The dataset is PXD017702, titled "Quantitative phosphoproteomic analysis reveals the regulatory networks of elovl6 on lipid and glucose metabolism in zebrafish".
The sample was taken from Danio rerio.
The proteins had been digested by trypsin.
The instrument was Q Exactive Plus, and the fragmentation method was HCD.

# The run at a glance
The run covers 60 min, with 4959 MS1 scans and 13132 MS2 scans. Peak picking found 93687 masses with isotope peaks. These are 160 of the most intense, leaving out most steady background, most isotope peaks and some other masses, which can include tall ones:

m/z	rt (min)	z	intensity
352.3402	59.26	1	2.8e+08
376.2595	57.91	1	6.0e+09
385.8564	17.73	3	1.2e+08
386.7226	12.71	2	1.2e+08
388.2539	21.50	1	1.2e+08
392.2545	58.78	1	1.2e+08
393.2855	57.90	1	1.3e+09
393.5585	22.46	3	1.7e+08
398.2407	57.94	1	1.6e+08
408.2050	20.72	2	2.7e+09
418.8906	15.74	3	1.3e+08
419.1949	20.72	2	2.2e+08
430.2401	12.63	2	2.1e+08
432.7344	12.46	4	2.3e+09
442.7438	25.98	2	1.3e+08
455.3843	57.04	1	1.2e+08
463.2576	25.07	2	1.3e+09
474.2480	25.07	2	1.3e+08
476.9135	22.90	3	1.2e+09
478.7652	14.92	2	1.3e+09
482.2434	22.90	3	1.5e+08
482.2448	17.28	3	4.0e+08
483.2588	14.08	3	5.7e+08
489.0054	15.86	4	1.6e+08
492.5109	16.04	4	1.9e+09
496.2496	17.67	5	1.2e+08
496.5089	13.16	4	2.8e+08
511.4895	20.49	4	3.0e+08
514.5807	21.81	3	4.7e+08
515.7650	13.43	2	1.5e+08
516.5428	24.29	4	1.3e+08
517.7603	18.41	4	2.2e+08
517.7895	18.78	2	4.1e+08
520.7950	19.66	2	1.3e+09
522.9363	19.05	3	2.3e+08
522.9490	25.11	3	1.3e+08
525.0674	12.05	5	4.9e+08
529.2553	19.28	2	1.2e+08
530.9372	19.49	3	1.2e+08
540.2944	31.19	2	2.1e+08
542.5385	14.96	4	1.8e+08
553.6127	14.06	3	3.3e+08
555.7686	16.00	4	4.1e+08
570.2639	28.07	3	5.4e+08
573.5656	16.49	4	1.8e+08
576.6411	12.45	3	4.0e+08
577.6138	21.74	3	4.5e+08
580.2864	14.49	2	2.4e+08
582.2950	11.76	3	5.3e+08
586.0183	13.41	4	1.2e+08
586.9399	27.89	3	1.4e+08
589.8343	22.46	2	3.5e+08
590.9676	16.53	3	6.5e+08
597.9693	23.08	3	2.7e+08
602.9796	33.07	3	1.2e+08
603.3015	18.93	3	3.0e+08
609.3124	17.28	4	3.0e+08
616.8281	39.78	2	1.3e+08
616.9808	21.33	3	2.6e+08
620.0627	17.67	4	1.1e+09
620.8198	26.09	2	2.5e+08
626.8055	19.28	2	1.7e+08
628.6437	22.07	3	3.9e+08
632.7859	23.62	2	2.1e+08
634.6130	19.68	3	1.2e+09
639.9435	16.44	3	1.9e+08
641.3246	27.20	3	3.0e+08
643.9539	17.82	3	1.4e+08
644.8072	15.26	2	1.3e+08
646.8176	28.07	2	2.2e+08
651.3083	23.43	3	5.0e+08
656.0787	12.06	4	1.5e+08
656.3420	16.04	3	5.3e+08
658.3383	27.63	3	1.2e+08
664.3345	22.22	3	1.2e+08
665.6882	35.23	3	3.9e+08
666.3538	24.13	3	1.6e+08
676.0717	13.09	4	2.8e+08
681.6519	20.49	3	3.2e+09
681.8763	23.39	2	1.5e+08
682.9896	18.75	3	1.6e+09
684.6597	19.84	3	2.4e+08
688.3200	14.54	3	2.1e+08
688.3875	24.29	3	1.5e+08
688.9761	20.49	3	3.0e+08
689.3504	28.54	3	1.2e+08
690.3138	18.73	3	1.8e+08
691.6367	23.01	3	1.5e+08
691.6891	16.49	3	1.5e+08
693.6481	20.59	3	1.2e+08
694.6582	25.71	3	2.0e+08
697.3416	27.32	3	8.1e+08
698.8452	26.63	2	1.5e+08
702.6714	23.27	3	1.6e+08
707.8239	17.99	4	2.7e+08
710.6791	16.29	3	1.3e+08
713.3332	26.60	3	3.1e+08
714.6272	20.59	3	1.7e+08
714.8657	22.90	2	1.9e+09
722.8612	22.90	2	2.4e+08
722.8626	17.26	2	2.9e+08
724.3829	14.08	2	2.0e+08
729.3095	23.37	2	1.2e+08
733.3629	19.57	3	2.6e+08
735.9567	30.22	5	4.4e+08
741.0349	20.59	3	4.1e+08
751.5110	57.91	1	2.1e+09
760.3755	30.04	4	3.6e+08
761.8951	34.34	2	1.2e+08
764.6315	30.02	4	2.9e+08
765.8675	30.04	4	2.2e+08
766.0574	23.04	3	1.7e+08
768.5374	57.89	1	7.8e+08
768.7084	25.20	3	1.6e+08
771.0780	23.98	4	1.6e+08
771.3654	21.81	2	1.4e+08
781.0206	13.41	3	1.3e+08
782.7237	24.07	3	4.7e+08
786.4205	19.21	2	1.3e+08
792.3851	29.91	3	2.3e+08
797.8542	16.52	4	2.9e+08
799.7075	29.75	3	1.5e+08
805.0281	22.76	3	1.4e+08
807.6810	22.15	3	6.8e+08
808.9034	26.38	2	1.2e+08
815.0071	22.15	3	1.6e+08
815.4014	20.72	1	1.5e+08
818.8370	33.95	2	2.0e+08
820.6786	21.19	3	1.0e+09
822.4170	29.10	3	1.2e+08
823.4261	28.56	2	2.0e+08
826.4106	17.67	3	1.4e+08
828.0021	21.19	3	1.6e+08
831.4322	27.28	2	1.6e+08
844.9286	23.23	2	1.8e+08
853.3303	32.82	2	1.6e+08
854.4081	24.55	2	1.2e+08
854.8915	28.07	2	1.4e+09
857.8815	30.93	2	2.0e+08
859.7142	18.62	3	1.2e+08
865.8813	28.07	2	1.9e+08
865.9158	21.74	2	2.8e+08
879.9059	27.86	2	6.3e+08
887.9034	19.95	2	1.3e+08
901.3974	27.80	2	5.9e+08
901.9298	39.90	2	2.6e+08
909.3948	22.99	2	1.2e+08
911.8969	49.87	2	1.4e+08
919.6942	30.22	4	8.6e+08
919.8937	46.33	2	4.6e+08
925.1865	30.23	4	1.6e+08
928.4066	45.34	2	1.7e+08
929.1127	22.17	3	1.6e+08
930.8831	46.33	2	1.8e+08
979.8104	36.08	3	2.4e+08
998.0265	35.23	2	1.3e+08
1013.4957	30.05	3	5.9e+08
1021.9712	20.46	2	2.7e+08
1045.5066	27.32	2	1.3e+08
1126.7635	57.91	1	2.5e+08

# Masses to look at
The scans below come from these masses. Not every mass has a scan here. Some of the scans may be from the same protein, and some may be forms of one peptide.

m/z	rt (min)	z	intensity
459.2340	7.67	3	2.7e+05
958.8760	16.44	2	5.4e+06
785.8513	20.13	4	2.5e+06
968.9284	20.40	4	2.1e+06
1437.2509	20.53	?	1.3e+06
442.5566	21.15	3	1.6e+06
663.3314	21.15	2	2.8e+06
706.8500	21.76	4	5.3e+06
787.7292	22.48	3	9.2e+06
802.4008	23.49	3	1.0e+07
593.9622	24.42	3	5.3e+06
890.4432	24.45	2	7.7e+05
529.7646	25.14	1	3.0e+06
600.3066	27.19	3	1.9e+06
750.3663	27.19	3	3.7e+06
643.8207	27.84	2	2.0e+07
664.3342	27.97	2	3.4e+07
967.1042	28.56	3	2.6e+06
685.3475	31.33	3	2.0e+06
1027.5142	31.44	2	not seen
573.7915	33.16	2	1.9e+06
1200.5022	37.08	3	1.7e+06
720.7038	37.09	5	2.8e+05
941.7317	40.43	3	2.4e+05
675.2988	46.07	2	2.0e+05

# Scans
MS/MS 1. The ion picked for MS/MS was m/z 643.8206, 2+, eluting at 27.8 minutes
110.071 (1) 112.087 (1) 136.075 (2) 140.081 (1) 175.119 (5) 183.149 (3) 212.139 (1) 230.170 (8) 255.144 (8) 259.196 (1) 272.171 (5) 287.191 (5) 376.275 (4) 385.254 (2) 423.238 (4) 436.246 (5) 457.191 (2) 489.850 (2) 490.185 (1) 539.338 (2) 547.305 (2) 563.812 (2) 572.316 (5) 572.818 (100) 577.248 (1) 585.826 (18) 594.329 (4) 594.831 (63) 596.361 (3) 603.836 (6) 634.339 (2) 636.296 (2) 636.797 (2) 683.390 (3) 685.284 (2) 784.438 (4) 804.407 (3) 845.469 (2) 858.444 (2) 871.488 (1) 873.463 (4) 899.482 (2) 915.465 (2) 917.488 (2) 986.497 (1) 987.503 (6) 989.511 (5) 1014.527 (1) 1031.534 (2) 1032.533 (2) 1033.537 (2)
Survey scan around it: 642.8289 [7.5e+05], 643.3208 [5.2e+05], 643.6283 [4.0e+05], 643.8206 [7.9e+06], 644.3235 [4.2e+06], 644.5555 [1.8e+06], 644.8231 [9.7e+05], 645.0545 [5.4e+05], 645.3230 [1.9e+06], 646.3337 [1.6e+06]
Peak annotations: 594.83 (precursor-H3PO4^2), 255.14 (y2-NH3), 230.17 (tag ion), 272.17 (y2), 287.19 (b1), 175.12 (y1), 804.41 (b6-H3PO4), 634.34 (b4), 917.49 (b7-H3PO4), 385.25 (y3), 136.08 (imm. Y), 547.31 (b3), 259.20 (a1), 112.09 (imm. R-NH3)
Ranking: {"(tmt)-GPYSTS(ph)LPR": "tentative, 60%", "(tmt)-GPYST(ph)SLPR": "doubtful, 35%"}
The peaks do not settle the modification site.

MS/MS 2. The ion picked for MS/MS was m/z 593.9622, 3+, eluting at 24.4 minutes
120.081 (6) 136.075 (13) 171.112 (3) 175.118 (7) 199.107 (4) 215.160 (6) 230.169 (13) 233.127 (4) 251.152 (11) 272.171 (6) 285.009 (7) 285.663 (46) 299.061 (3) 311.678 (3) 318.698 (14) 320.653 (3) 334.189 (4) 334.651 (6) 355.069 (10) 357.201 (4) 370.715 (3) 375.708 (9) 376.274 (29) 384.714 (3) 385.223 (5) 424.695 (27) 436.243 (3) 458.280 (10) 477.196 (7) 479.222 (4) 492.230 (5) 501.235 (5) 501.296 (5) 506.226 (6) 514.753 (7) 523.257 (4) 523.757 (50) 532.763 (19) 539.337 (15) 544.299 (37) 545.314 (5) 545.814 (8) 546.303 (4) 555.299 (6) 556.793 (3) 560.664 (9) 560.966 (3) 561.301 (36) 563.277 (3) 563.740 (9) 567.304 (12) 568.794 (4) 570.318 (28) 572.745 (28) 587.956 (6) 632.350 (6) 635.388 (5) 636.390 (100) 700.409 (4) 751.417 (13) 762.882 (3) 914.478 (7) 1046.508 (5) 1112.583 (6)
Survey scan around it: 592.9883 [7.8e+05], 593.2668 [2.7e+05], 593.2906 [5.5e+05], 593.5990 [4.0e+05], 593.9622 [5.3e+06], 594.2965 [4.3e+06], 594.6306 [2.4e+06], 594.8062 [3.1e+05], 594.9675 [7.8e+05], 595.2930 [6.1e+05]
Peak annotations: 636.39 (y3), 523.76 (b7-H3PO4^2), 285.66 (b3-H3PO4^2), 561.30 (precursor-H3PO4^3), 376.27 (y1), 570.32 (b3-H3PO4), 572.75 (b7^2), 424.70 (b5-H2O^2), 539.34 (y2), 318.70 (y3^2), 751.42 (y4), 230.17 (tag ion), 136.08 (imm. Y), 251.15 (b2^2), 563.74 (b7-H2O^2), 477.20 (internal PTYD), 914.48 (y5), 1112.58 (y7), 334.65 (b3^2), 506.23 (b6-H2O^2), 587.96 (precursor-H2O^3), 1046.51 (b7-H3PO4), 501.30 (b2), 334.19 (b4-H3PO4^2), 199.11 (internal PT), 384.71 (b5-H3PO4^2), 556.79 (y7^2), 171.11 (internal PT-CO)
Ranking: {"(tmt)-RDS(ph)PTYDPYK(tmt)": "confident, 99%"}

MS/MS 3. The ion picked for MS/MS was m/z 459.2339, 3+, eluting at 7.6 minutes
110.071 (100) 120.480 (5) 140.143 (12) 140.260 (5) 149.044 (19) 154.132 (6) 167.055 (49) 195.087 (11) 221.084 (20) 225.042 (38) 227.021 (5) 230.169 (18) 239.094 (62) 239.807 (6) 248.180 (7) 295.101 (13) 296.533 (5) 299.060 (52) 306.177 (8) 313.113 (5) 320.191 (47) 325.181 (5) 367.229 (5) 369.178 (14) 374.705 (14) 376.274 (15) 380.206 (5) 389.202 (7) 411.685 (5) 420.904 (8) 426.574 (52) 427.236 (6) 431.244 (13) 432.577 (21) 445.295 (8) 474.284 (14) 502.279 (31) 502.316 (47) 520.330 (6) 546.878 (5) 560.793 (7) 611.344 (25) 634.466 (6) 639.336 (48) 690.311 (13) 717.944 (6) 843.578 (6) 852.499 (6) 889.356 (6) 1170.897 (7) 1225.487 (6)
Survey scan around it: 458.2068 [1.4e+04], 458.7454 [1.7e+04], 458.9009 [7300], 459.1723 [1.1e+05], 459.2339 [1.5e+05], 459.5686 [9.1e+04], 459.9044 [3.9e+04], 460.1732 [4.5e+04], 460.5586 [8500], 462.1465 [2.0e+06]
Peak annotations: 110.07 (imm. H), 426.57 (precursor-H3PO4^3), 639.34 (b4), 320.19 (y4-H3PO4^2), 502.32 (y3-H3PO4), 502.28 (b3), 611.34 (a4), 230.17 (tag ion), 376.27 (y1), 369.18 (y4^2), 474.28 (a3), 431.24 (b2), 195.09 (internal HG), 445.30 (y2-H3PO4)
Ranking: {"(tmt)-SNAHHGS(ph)K(tmt)": "fairly confident, 90%"}

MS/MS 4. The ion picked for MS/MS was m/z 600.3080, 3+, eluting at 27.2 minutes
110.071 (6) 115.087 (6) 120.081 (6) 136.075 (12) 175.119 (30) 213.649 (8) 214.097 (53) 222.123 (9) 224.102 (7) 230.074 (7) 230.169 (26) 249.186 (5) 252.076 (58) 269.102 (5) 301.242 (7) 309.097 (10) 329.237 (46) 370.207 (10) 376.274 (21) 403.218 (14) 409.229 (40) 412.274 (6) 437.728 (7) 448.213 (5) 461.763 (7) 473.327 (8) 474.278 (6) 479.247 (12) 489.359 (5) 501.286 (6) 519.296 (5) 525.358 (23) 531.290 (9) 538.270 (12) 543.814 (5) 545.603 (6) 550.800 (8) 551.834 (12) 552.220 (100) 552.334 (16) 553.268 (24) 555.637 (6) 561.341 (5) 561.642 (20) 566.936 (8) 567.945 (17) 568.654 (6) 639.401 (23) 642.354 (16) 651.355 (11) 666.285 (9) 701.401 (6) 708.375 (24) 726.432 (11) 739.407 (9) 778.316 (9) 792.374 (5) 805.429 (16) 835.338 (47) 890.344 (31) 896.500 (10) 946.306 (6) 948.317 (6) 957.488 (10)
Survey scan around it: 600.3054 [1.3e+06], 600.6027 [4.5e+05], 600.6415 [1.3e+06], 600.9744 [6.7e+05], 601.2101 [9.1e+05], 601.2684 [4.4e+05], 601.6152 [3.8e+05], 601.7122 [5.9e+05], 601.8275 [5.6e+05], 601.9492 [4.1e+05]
Peak annotations: 329.24 (b1), 409.23 (y3), 175.12 (y1), 230.17 (tag ion), 708.38 (y6), 525.36 (b3), 639.40 (b4), 805.43 (y7), 403.22 (y7^2), 538.27 (y4), 726.43 (b5), 651.36 (y5), 896.50 (b7-H3PO4), 437.73 (y8-H3PO4^2), 301.24 (a1), 110.07 (imm. H)
Ranking: {"(tmt)-VPVNSTS(ph)PGLEPHR": "fairly confident, 95%"}

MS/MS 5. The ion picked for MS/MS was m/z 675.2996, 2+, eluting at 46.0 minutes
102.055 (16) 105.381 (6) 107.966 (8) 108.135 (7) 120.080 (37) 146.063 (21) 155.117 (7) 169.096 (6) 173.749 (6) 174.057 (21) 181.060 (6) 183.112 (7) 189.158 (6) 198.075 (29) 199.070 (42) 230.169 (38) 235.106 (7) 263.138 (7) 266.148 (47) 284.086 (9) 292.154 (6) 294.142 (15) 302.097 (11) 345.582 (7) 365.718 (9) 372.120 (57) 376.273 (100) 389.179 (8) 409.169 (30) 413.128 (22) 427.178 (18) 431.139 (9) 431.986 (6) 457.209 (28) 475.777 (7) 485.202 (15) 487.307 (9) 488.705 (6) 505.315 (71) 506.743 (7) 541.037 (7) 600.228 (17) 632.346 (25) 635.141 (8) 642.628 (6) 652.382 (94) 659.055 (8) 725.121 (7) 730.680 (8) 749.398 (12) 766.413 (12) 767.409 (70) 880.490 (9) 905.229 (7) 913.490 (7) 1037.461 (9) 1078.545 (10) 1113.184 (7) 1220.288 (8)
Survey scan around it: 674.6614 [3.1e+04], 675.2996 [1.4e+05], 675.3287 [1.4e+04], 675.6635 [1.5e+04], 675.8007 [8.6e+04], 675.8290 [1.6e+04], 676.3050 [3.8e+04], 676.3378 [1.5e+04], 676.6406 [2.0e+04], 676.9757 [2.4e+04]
Peak annotations: 376.27 (y1), 652.38 (y3), 505.32 (y2), 767.41 (y4), 372.12 (b3-H3PO4), 230.17 (tag ion), 120.08 (imm. F), 174.06 (b1), 146.06 (a1), 600.23 (b5-H3PO4), 102.06 (imm. E), 485.20 (b4-H3PO4), 749.40 (y4-H2O), 1078.55 (y7-H3PO4), 880.49 (y5), 487.31 (y2-H2O)
Ranking: {"(ac)-MES(ph)LDFEK(tmt)": "fairly confident, 95%"}

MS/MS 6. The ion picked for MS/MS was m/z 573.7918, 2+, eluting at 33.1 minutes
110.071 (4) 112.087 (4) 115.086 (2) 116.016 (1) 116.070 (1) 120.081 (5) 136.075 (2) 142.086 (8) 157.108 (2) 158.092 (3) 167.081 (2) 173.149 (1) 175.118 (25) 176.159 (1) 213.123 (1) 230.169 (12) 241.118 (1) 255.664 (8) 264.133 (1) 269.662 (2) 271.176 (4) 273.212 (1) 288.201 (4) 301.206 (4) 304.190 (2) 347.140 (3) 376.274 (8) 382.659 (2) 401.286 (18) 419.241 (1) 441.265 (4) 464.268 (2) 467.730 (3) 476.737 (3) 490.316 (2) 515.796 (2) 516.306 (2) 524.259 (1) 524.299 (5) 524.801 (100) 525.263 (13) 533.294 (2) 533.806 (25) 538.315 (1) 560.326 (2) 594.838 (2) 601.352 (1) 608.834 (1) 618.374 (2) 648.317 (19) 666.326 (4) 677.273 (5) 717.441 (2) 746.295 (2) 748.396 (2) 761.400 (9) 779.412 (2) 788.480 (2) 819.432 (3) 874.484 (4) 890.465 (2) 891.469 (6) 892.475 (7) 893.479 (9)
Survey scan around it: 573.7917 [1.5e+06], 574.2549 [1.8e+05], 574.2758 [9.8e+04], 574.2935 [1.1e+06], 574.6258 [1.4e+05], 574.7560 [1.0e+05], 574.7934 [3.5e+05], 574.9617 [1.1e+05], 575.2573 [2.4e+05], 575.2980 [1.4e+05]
Peak annotations: 524.80 (precursor-H3PO4^2), 175.12 (y1), 648.32 (b4-H3PO4), 401.29 (y3), 230.17 (tag ion), 761.40 (b5-H3PO4), 112.09 (imm. R-NH3), 301.21 (b1), 271.18 (y2-NH3), 874.48 (b6-H3PO4), 288.20 (y2), 158.09 (y1-NH3), 533.29 (b3-H3PO4), 136.08 (imm. Y), 748.40 (y6-H3PO4), 157.11 (y1-H2O), 746.30 (b4), 464.27 (b2), 516.31 (y4), 273.21 (a1)
Ranking: {"(tmt)-AYS(ph)DIIR": "confident, 99%"}

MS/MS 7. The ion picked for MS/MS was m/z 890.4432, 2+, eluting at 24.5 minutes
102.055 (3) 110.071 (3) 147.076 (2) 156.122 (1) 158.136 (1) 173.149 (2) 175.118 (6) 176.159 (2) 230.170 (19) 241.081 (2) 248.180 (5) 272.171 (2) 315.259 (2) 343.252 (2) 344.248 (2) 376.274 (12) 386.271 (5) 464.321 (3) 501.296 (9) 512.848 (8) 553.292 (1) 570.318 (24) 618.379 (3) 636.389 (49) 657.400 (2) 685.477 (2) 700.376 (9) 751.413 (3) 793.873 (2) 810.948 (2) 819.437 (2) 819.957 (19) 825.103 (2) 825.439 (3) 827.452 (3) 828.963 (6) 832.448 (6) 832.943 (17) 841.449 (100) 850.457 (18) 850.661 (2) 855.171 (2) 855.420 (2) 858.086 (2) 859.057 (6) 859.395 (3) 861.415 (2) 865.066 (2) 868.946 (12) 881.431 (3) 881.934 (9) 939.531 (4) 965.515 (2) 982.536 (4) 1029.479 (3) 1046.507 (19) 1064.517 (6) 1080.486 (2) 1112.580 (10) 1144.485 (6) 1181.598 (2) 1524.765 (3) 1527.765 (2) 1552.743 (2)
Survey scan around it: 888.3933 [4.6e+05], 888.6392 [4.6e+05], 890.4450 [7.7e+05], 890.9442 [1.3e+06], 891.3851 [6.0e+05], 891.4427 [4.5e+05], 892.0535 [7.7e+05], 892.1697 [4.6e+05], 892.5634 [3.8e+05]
The same neutral mass as scan 2, in a different charge state and at about the same time. Recurring here: scan 2's b2, y1, y3, y4 and y7.
Peak annotations: 841.45 (precursor-H3PO4^2), 636.39 (y3), 570.32 (b3-H3PO4), 230.17 (tag ion), 1046.51 (b7-H3PO4), 376.27 (y1), 1112.58 (y7), 501.30 (b2), 1144.49 (b7), 386.27 (b1), 618.38 (y3-H2O), 751.41 (y4), 881.43 (precursor-H2O^2), 1181.60 (y8-H3PO4)
Ranking: {"(tmt)-RDS(ph)PTYDPYK(tmt)": "confident, 99%"}

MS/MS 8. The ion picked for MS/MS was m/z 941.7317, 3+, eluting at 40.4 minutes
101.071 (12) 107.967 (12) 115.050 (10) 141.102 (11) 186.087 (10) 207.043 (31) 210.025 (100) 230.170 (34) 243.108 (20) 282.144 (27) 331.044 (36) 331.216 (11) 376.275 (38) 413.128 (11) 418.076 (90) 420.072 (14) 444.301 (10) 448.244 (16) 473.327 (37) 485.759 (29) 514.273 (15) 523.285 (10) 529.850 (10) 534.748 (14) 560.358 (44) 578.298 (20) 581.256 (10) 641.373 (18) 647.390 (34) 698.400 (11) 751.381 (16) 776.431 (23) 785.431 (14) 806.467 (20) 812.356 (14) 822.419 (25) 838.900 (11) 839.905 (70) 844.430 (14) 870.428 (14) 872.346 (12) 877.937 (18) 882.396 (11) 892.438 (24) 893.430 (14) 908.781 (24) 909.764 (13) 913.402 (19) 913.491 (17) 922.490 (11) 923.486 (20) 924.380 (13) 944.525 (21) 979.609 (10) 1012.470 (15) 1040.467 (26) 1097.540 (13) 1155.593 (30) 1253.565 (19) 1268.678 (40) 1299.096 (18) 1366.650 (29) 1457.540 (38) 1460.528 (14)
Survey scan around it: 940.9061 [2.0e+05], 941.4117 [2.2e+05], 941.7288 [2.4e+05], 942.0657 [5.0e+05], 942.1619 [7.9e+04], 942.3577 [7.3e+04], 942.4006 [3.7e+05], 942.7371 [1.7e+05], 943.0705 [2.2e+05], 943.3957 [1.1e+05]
Peak annotations: 560.36 (y3), 376.28 (y1), 230.17 (tag ion), 647.39 (y4), 822.42 (b6), 776.43 (y5), 751.38 (b5), 1097.54 (b8), 101.07 (imm. Q), 331.22 (b1)
Ranking: {"(tmt)-TEGYAAFQEDS(ph)S(ph)ADDAESPSK(tmt)": "fairly confident, 85%", "something unlisted": "doubtful, 15%"}

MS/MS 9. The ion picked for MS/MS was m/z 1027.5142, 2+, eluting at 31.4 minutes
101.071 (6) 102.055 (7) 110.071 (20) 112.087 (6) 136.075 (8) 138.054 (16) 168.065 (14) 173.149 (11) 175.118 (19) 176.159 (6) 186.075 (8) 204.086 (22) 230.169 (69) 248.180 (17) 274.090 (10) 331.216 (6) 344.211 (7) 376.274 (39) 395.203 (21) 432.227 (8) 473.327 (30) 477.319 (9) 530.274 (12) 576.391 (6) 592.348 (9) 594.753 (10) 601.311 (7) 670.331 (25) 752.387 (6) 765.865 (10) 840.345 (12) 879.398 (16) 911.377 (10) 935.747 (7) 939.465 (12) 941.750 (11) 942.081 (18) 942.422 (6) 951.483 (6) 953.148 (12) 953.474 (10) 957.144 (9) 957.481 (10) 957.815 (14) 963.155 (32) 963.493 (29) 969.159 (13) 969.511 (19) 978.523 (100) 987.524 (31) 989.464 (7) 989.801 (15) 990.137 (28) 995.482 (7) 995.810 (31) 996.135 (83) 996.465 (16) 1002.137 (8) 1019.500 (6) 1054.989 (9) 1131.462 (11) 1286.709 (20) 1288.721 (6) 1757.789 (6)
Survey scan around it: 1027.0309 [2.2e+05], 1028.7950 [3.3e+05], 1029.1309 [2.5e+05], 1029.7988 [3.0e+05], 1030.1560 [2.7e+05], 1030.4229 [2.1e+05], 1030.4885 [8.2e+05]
Peak annotations: 978.52 (precursor-H3PO4^2), 230.17 (tag ion), 376.27 (y1), 670.33 (b5-H3PO4), 1286.71 (y10), 530.27 (b3), 592.35 (y3), 344.21 (b1), 601.31 (b4), 102.06 (imm. E)
Ranking: {"(tmt)-NGEAS(ph)PINVEAASEK(tmt)": "fairly confident, 90%"}

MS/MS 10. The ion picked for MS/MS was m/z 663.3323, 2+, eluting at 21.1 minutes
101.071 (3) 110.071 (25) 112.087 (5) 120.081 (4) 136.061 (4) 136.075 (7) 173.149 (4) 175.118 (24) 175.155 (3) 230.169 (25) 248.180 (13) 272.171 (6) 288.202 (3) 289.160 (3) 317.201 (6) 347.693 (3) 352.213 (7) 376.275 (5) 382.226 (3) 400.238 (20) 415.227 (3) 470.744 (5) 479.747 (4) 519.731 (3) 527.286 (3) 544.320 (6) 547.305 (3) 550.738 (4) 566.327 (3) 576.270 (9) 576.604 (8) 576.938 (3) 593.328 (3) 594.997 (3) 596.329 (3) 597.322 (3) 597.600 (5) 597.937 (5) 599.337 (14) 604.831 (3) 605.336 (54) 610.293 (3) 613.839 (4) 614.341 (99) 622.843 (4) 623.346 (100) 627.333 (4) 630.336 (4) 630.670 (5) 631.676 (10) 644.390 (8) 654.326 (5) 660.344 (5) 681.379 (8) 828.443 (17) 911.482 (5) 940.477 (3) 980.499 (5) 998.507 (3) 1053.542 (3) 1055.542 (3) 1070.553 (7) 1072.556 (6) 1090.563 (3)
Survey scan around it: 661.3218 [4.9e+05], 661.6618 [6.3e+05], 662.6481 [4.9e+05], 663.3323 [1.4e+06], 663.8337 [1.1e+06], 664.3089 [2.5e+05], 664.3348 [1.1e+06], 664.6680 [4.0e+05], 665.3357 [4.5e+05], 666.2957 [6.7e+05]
Peak annotations: 614.34 (precursor-H3PO4^2), 230.17 (tag ion), 110.07 (imm. H), 175.12 (y1), 400.24 (b2-H3PO4), 828.44 (y7), 576.27 (b8^2), 681.38 (y6), 317.20 (b1), 544.32 (y5), 654.33 (precursor-H2O^2), 112.09 (imm. R-NH3), 470.74 (b7-H3PO4^2), 911.48 (y8-H3PO4), 120.08 (imm. F), 101.07 (imm. Q), 519.73 (b7^2), 940.48 (b7-H3PO4), 527.29 (y5-NH3), 547.31 (b3-H3PO4), 288.20 (y2)
Ranking: {"(tmt)-ST(ph)FHGAQLR": "confident, 98%"}

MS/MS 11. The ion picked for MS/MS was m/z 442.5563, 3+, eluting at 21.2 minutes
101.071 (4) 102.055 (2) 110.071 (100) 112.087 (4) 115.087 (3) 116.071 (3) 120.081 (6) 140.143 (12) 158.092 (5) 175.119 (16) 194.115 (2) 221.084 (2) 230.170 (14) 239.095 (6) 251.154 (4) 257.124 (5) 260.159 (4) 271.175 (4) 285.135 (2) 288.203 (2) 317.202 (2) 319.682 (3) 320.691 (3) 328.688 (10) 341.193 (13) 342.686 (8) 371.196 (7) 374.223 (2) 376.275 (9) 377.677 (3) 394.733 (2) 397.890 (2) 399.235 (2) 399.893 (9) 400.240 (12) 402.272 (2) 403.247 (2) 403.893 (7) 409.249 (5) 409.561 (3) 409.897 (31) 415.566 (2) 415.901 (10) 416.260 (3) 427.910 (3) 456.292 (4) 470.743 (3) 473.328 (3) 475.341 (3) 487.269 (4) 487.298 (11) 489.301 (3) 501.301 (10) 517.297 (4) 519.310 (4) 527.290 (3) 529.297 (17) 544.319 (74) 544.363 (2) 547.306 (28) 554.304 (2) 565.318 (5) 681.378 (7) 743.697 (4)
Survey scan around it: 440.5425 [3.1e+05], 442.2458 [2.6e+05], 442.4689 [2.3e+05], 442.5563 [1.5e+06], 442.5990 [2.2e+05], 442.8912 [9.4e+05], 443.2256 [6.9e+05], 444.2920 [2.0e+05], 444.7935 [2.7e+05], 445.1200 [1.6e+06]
The same neutral mass as scan 10, at another charge and at about the same time. Shared peaks include scan 10's b1, y1, y2, y5 and y6.
Peak annotations: 110.07 (imm. H), 544.32 (y5), 409.90 (precursor-H3PO4^3), 547.31 (b3-H3PO4), 175.12 (y1), 230.17 (tag ion), 341.19 (y6^2), 400.24 (b2-H3PO4), 487.30 (y4), 342.69 (b4-H3PO4^2), 371.20 (b5-H3PO4^2), 681.38 (y6), 120.08 (imm. F), 158.09 (y1-NH3), 257.12 (internal GAQ), 112.09 (imm. R-NH3), 271.18 (y2-NH3), 101.07 (imm. Q), 527.29 (y5-NH3), 470.74 (b7-H3PO4^2), 416.26 (y3), 288.20 (y2), 285.14 (internal FH), 317.20 (b1), 399.24 (y3-NH3)
Ranking: {"(tmt)-ST(ph)FHGAQLR": "leaning, 80%", "(tmt)-S(ph)TFHGAQLR": "doubtful, 15%"}
The peaks do not settle the modification site.

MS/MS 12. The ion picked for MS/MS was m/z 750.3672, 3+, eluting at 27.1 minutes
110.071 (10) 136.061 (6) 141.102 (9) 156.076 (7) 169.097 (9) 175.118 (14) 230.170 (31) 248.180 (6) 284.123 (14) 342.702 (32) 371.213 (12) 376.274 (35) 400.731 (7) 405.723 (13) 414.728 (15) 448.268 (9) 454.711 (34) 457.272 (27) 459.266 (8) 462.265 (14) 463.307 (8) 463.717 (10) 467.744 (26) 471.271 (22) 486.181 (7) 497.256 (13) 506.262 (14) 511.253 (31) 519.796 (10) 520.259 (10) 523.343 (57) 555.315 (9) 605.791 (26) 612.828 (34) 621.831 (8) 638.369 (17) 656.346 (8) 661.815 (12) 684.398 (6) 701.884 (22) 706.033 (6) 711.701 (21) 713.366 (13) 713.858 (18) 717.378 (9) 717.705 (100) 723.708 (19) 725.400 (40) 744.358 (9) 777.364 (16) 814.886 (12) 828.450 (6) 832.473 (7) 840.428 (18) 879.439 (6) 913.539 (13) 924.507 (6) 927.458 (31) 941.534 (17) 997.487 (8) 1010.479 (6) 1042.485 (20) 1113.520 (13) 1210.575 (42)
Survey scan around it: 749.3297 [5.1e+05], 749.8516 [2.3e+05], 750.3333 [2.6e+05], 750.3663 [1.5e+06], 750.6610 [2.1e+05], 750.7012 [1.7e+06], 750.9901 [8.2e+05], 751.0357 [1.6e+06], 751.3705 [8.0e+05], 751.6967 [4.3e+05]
Peak annotations: 717.71 (precursor-H3PO4^3), 523.34 (y2), 1210.58 (y9), 725.40 (y4), 376.27 (y1), 612.83 (b10-H3PO4^2), 454.71 (b6-H2O^2), 342.70 (b4-H3PO4^2), 511.25 (b7-H2O^2), 927.46 (y6), 230.17 (tag ion), 605.79 (y9^2), 471.27 (b7-H3PO4^2), 1042.49 (y7), 840.43 (y5), 713.86 (b12-H3PO4^2), 941.53 (b7-H3PO4), 638.37 (y3), 414.73 (b6-H3PO4^2), 284.12 (internal PAD), 1113.52 (y8), 371.21 (b5-H3PO4^2), 814.89 (b14-H3PO4^2), 661.82 (b10^2), 463.72 (b6^2), 519.80 (b8-H3PO4^2), 520.26 (b7^2), 169.10 (internal PA), 744.36 (precursor-H2O^3), 141.10 (internal PA-CO), 555.32 (b9-H3PO4^2), 656.35 (b11-H3PO4^2), 486.18 (internal PADSD), 828.45 (b6-H3PO4), 684.40 (b4-H3PO4)
Ranking: {"(tmt)-RTQS(ph)GSLPADSDSDFK(tmt)": "fairly confident, 85%", "(tmt)-RT(ph)QSGSLPADSDSDFK(tmt)": "doubtful, 10%"}
The peaks do not settle the modification site.

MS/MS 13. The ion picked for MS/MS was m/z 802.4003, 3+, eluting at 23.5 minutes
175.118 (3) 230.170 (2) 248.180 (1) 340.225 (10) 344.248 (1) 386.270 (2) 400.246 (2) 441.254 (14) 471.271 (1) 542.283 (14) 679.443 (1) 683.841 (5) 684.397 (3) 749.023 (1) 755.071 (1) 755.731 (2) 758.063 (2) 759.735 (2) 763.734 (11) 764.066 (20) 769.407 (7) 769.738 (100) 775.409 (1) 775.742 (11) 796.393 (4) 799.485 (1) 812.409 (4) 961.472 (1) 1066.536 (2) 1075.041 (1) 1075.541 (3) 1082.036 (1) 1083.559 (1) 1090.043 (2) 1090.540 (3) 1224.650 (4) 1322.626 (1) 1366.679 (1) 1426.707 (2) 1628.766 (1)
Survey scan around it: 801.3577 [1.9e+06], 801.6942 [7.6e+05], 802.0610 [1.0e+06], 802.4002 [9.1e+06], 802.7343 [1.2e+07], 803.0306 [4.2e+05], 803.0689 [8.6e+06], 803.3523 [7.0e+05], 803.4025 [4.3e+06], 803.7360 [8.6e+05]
Relative to scan 12, the neutral mass is about 156.10 Da heavier. Shifted by that mass, divided by the ion's charge: that scan's y2 to 679.44 (y3 here), y6 to 1083.56 (y7 here), y9 to 1366.68 (y10 here), y9^2 to 683.84 (y10^2 here).
Peak annotations: 769.74 (precursor-H3PO4^3), 441.25 (y5^2), 542.28 (y7^2), 340.23 (y3^2), 683.84 (y10^2), 796.39 (precursor-H2O^3), 1224.65 (b10-H3PO4), 812.41 (y13^2), 175.12 (y1), 684.40 (b4-H3PO4), 230.17 (tag ion), 1426.71 (b12-H3PO4), 386.27 (b1), 1066.54 (y7-NH3), 961.47 (y16-H3PO4^2), 1366.68 (y10), 679.44 (y3), 1083.56 (y7), 1322.63 (b10), 1628.77 (b14-H3PO4), 471.27 (b7-H3PO4^2)
Ranking: {"(tmt)-RTQS(ph)GSLPADSDSDFK(tmt)R": "tentative, 55%", "(tmt)-RT(ph)QSGSLPADSDSDFK(tmt)R": "doubtful, 30%", "(tmt)-RTQSGS(ph)LPADSDSDFK(tmt)R": "doubtful, 5%"}
The peaks do not settle the modification site.

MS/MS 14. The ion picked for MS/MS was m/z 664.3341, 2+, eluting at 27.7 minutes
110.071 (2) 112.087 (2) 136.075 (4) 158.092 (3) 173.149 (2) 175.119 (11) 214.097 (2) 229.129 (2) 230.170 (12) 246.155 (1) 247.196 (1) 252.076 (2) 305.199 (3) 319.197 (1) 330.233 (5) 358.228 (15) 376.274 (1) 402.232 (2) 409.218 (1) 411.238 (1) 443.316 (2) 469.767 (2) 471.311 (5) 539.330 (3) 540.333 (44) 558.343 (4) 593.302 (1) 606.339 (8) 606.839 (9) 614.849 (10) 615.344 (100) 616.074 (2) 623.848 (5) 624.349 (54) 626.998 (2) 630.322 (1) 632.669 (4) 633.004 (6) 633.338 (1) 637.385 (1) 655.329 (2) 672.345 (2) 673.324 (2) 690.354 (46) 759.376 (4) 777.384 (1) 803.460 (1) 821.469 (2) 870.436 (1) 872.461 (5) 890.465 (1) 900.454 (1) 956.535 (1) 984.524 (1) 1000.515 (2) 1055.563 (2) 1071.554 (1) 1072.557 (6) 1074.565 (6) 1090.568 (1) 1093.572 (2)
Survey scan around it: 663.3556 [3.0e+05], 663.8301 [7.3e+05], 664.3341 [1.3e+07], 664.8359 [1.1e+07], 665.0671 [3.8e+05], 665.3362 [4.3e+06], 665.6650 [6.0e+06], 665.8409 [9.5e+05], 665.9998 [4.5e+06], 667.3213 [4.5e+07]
Peak annotations: 615.34 (precursor-H3PO4^2), 690.35 (y6), 540.33 (b3-H3PO4), 358.23 (b1), 230.17 (tag ion), 175.12 (y1), 330.23 (a1), 471.31 (b2), 872.46 (y8-H3PO4), 759.38 (y7-H3PO4), 136.08 (imm. Y), 158.09 (y1-NH3), 821.47 (b6-H3PO4), 655.33 (precursor-H2O^2), 673.32 (y6-NH3), 1055.56 (b8-H3PO4), 229.13 (y2-NH3), 672.35 (y6-H2O), 443.32 (a2), 112.09 (imm. R-NH3), 593.30 (y5), 984.52 (b7-H3PO4), 409.22 (y3), 246.16 (y2), 637.39 (b4-H3PO4)
Ranking: {"(tmt)-QIS(ph)PPSYAR": "confident, 99%"}

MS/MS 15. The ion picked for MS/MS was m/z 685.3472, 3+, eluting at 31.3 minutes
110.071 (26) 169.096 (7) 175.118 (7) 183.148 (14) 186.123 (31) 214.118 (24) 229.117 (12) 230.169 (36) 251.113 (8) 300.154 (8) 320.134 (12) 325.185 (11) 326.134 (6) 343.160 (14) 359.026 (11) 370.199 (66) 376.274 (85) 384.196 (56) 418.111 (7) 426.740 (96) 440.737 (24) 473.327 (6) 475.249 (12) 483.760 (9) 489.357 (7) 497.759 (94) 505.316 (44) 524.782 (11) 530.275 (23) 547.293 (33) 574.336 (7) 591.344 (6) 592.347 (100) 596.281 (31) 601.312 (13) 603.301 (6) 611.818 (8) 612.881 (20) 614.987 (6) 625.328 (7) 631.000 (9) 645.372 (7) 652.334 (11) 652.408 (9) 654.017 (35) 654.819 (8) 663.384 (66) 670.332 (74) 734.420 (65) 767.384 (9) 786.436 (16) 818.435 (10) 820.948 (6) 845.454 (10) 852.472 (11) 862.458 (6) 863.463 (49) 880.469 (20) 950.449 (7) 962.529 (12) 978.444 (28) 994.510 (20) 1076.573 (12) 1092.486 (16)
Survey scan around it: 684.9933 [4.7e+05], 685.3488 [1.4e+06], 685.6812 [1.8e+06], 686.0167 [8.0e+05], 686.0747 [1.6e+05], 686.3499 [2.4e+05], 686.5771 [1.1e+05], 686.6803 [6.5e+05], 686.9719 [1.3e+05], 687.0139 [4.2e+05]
The same neutral mass as scan 9, at another charge and at about the same time. Recurring here: that scan's b3, b4, y1 and y3.
Peak annotations: 592.35 (y3), 376.27 (y1), 670.33 (b5-H3PO4), 663.38 (y4), 734.42 (y5), 863.46 (y6), 505.32 (y2), 230.17 (tag ion), 186.12 (internal NV-CO), 978.44 (b7), 214.12 (internal NV), 530.28 (b3), 880.47 (b7-H3PO4), 994.51 (b8-H3PO4), 1092.49 (b8), 343.16 (internal NVE), 601.31 (b4), 962.53 (y7), 1076.57 (y8), 229.12 (internal VE), 325.19 (internal PIN), 845.45 (y6-H2O), 767.38 (b6-H3PO4), 300.15 (internal VEA), 574.34 (y3-H2O), 645.37 (y4-H2O), 950.45 (a7)
Ranking: {"(tmt)-NGEAS(ph)PINVEAASEK(tmt)": "confident, 99%"}

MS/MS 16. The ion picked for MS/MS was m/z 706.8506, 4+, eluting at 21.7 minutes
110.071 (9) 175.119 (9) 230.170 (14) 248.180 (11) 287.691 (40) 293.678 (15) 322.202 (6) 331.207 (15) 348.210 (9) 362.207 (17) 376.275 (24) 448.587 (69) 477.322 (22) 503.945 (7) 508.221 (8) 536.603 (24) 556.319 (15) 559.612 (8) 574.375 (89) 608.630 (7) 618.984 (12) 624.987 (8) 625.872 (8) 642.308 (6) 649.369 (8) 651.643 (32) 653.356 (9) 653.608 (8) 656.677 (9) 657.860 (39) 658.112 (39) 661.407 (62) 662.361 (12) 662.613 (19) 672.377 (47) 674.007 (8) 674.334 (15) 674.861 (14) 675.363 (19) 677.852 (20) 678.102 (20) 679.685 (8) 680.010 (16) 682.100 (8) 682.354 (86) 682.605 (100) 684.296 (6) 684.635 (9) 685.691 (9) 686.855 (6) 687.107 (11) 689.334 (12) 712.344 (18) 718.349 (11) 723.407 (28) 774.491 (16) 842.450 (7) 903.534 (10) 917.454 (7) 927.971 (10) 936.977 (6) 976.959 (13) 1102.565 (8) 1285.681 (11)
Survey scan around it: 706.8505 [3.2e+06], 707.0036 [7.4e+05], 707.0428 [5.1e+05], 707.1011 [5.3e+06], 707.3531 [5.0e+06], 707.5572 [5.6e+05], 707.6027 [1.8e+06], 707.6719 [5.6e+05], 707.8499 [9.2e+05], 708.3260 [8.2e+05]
Peak annotations: 682.61 (precursor-H3PO4^4 isotope), 574.38 (y3), 682.35 (precursor-H3PO4^4), 661.41 (y4), 672.38 (b11-H3PO4^2), 287.69 (y3^2), 723.41 (b4), 376.28 (y1), 477.32 (y2), 362.21 (b4^2), 774.49 (y5), 331.21 (y4^2), 293.68 (b3^2), 230.17 (tag ion), 976.96 (b16-H3PO4^2), 1285.68 (y10-H3PO4), 903.53 (y6), 110.07 (imm. H), 684.64 (b16^3 isotope), 684.30 (b16^3), 322.20 (y4-H2O^2)
Ranking: {"(tmt)-RAEHPGGVART(ph)PS(ph)SEEISPTK(tmt)": "tentative, 45%", "(tmt)-RAEHPGGVART(ph)PSS(ph)EEISPTK(tmt)": "tentative, 45%"}
The peaks do not settle the modification site.

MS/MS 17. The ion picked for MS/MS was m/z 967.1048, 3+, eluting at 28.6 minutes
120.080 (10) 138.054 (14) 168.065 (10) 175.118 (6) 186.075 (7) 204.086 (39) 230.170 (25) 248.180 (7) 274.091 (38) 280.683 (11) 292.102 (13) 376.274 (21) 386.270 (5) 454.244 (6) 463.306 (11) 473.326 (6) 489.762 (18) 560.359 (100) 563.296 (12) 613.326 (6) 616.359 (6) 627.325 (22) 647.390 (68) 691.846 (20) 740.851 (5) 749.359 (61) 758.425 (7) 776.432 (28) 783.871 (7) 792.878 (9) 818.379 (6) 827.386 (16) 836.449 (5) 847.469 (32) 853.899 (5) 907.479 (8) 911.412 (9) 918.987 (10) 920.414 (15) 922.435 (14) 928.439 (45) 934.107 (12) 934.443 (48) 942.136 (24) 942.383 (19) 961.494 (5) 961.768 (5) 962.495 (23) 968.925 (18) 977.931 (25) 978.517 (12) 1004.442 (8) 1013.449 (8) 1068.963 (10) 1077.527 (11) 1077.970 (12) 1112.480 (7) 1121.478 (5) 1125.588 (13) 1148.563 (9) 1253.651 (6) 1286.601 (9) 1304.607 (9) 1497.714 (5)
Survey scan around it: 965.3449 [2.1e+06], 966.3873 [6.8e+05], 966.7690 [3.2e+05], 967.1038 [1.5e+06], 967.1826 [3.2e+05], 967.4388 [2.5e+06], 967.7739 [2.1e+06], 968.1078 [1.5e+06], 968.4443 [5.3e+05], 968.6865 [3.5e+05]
Compared with scan 8, this peptide measures about 76.12 Da heavier. Recurring here: scan 8's y1, y3, y4 and y5.
Peak annotations: 560.36 (y3), 647.39 (y4), 749.36 (b11^2), 934.44 (precursor-H3PO4^3), 847.47 (y6), 776.43 (y5), 977.93 (b16-H3PO4^2), 230.17 (tag ion), 962.50 (y7), 627.33 (b9^2), 376.27 (y1), 691.85 (b10^2), 489.76 (b7^2), 827.39 (b13-H3PO4^2), 920.41 (b15-H3PO4^2), 1125.59 (b8), 1077.97 (b18-H3PO4^2), 563.30 (b8^2), 978.52 (b7), 463.31 (y2), 1077.53 (y8), 280.68 (y3^2), 120.08 (imm. F), 792.88 (b12^2), 1304.61 (y11-H3PO4), 1148.56 (y9), 1013.45 (b17-H3PO4^2), 907.48 (b6), 758.43 (y5-H2O), 783.87 (b12-H2O^2), 616.36 (b3), 1253.65 (b9), 454.24 (b6^2), 1121.48 (b19-H3PO4^2), 1497.71 (b11), 836.45 (b5), 386.27 (b1), 961.49 (b7-NH3), 740.85 (b11-NH3^2)
Ranking: {"(tmt)-RTEGYAAFQEDSS(ph)ADDAESPSK(tmt)": "tentative, 60%", "(tmt)-RTEGYAAFQEDS(ph)SADDAESPSK(tmt)": "doubtful, 35%"}
The peaks do not settle the modification site.

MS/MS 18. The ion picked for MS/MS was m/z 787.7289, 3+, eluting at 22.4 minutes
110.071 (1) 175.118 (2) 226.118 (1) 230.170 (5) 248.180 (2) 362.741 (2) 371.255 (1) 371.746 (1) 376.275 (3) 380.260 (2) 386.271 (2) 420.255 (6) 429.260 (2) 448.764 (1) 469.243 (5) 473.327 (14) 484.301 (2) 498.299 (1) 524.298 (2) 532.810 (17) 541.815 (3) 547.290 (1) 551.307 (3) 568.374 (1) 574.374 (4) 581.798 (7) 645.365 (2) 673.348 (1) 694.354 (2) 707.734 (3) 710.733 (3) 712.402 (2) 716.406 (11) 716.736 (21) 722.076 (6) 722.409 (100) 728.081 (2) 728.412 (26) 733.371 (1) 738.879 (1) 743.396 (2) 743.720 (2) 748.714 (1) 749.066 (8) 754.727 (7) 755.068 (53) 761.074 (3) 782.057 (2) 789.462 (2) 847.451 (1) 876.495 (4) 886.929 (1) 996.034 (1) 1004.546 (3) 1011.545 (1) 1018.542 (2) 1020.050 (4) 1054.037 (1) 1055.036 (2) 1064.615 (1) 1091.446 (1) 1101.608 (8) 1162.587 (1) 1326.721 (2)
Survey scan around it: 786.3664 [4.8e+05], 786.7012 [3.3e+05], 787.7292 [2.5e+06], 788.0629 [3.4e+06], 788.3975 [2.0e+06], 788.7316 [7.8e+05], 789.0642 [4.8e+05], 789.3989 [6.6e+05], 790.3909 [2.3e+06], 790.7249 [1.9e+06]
Peak annotations: 755.07 (precursor-H3PO4^3), 473.33 (y2), 1101.61 (y8), 581.80 (b8-H3PO4^2), 420.26 (b5-H3PO4^2), 230.17 (tag ion), 469.24 (b5^2), 574.37 (y3), 876.50 (y6), 376.28 (y1), 551.31 (y8^2), 1004.55 (y7), 386.27 (b1), 789.46 (y5), 782.06 (precursor-NH3^3), 362.74 (b4-H3PO4^2), 1326.72 (y11-H3PO4), 694.35 (b10-H3PO4^2), 498.30 (b7-H3PO4^2), 568.37 (b3-H3PO4), 1162.59 (b8-H3PO4), 448.76 (b6-H3PO4^2), 547.29 (b7^2)
Ranking: {"(tmt)-RLS(ph)RDGVS(ph)PQSSQTPK(tmt)": "confident, 99%"}

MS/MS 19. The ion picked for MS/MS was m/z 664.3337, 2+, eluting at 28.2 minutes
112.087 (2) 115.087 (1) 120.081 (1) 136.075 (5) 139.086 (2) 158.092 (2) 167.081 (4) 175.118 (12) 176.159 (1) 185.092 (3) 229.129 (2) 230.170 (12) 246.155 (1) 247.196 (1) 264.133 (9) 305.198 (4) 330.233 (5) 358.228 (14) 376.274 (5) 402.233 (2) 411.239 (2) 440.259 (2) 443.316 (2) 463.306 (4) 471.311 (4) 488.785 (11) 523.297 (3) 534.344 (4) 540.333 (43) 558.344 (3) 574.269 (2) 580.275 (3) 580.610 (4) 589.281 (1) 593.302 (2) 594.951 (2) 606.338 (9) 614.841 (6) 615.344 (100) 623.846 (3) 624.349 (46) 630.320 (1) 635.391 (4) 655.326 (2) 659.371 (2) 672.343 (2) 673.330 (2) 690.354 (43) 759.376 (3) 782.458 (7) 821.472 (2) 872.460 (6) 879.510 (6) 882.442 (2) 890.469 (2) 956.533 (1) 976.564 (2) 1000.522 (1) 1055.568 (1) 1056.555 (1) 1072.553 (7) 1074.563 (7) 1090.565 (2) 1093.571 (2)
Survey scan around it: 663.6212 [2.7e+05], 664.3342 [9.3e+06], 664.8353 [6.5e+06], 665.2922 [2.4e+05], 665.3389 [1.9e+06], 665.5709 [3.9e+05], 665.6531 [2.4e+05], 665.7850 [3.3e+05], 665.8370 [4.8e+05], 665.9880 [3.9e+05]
Same precursor as scan 14. Recurring here: scan 14's b1, b2, y1, y2, y5 and y6.
Peak annotations: 615.34 (precursor-H3PO4^2), 540.33 (b3-H3PO4), 690.35 (y6), 358.23 (b1), 175.12 (y1), 230.17 (tag ion), 872.46 (y8-H3PO4), 330.23 (a1), 136.08 (imm. Y), 167.08 (internal PS-H2O), 471.31 (b2), 759.38 (y7-H3PO4), 185.09 (internal PS), 672.34 (y6-H2O), 673.33 (y6-NH3), 655.33 (precursor-H2O^2), 229.13 (y2-NH3), 112.09 (imm. R-NH3), 158.09 (y1-NH3), 593.30 (y5), 443.32 (a2), 821.47 (b6-H3PO4), 246.16 (y2), 1055.57 (b8-H3PO4)
Ranking: {"(tmt)-QIS(ph)PPSYAR": "confident, 99%"}

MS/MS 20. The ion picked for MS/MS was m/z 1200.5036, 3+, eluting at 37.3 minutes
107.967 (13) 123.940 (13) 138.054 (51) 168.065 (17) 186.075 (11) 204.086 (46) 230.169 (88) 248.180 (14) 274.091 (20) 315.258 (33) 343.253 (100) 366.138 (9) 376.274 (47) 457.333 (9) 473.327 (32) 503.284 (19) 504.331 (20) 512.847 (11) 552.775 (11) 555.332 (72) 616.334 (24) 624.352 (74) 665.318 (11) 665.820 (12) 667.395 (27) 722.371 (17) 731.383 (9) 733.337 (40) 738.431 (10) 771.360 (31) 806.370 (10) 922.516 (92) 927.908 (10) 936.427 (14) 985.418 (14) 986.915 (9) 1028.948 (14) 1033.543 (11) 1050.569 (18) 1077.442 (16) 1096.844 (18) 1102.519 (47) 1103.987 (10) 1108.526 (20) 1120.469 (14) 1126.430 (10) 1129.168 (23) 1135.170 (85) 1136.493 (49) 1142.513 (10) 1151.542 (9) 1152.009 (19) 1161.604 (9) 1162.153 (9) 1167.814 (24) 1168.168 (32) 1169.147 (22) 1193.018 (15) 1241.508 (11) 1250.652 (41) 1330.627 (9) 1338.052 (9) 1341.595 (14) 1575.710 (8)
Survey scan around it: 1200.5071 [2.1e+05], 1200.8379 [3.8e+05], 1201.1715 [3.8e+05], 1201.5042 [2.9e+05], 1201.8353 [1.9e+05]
Peak annotations: 343.25 (b1), 922.52 (y6), 230.17 (tag ion), 624.35 (b4-H3PO4), 555.33 (b3), 376.27 (y1), 1250.65 (y9), 315.26 (a1), 771.36 (b11^2), 667.40 (y3), 616.33 (b9-H3PO4^2), 504.33 (y2), 503.28 (b7-H3PO4^2), 1050.57 (y7), 722.37 (b11-H3PO4^2), 985.42 (b15-H3PO4^2), 665.82 (b9^2 isotope), 665.32 (b9^2), 1033.54 (y7-NH3), 738.43 (y4), 1126.43 (b17-H3PO4^2), 927.91 (b14-H3PO4^2), 1161.60 (y8-H2O)
Ranking: {"(tmt)-LPDS(ph)PQRPEPDS(ph)EDDS(ph)DAEQPSAYQK(tmt)": "confident, 98%"}

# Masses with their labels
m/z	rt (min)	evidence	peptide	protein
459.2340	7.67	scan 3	(tmt)-SNAHHGS(ph)K(tmt)	arhgap46b
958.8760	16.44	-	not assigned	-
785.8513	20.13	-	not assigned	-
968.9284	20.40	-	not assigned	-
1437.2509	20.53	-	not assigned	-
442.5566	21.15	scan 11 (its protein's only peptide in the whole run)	(tmt)-ST(ph)FHGAQLR (site uncertain)	mark1 (rests on one peptide)
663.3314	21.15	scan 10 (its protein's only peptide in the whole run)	(tmt)-ST(ph)FHGAQLR	mark1 (rests on one peptide)
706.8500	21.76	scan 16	(tmt)-RAEHPGGVART(ph)PS(ph)SEEISPTK(tmt) (site uncertain)	ralbp1
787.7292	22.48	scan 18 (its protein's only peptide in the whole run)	(tmt)-RLS(ph)RDGVS(ph)PQSSQTPK(tmt)	mideasa (rests on one peptide)
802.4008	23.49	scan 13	(tmt)-RTQS(ph)GSLPADSDSDFK(tmt)R (site uncertain)	ppfibp2b
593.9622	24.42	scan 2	(tmt)-RDS(ph)PTYDPYK(tmt)	clasrp
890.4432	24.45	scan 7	(tmt)-RDS(ph)PTYDPYK(tmt)	clasrp
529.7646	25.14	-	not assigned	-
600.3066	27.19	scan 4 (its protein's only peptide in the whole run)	(tmt)-VPVNSTS(ph)PGLEPHR	tnk2b (rests on one peptide)
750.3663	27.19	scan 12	(tmt)-RTQS(ph)GSLPADSDSDFK(tmt) (site uncertain)	ppfibp2b
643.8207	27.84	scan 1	(tmt)-GPYSTS(ph)LPR (site uncertain)	arhgap46b
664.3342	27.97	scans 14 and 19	(tmt)-QIS(ph)PPSYAR	clasrp
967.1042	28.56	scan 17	(tmt)-RTEGYAAFQEDSS(ph)ADDAESPSK(tmt) (site uncertain)	ralbp1
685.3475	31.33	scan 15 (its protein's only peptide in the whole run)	(tmt)-NGEAS(ph)PINVEAASEK(tmt)	rnf2 (rests on one peptide)
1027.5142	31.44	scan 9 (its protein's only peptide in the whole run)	(tmt)-NGEAS(ph)PINVEAASEK(tmt)	rnf2 (rests on one peptide)
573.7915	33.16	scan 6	(tmt)-AYS(ph)DIIR	ppfibp2b
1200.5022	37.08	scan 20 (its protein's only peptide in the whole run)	(tmt)-LPDS(ph)PQRPEPDS(ph)EDDS(ph)DAEQPSAYQK(tmt)	utp25 (rests on one peptide)
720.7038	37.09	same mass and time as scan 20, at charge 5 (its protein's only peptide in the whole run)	(tmt)-LPDS(ph)PQRPEPDS(ph)EDDS(ph)DAEQPSAYQK(tmt)	utp25 (rests on one peptide)
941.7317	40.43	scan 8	(tmt)-TEGYAAFQEDS(ph)S(ph)ADDAESPSK(tmt)	ralbp1
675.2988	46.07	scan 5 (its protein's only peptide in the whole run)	(ac)-MES(ph)LDFEK(tmt)	enpep (rests on one peptide)

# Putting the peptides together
- Scans 1 and 3: 2 peptides of Rho GTPase-activating protein 39 isoform X1 (arhgap46b, A0AC58IN57). These scans cover residues 292-300 and 469-476 of its 1060 residues.
- Scans 2, 7, 14 and 19: 2 peptides of CLK4-associating serine/arginine rich protein (clasrp, Q1LUX7). These scans cover residues 281-299 of its 642 residues.
- Scans 6, 12 and 13: 3 peptides of Liprin-beta-2b isoform 1 (ppfibp2b, F1QB48). These scans cover residues 416-422 and 576-592 of its 979 residues.
- Scans 8, 16 and 17: 3 peptides of RalA-binding protein 1 (ralbp1, Q6NYN4). These scans cover residues 17-37 and 82-103 of its 665 residues.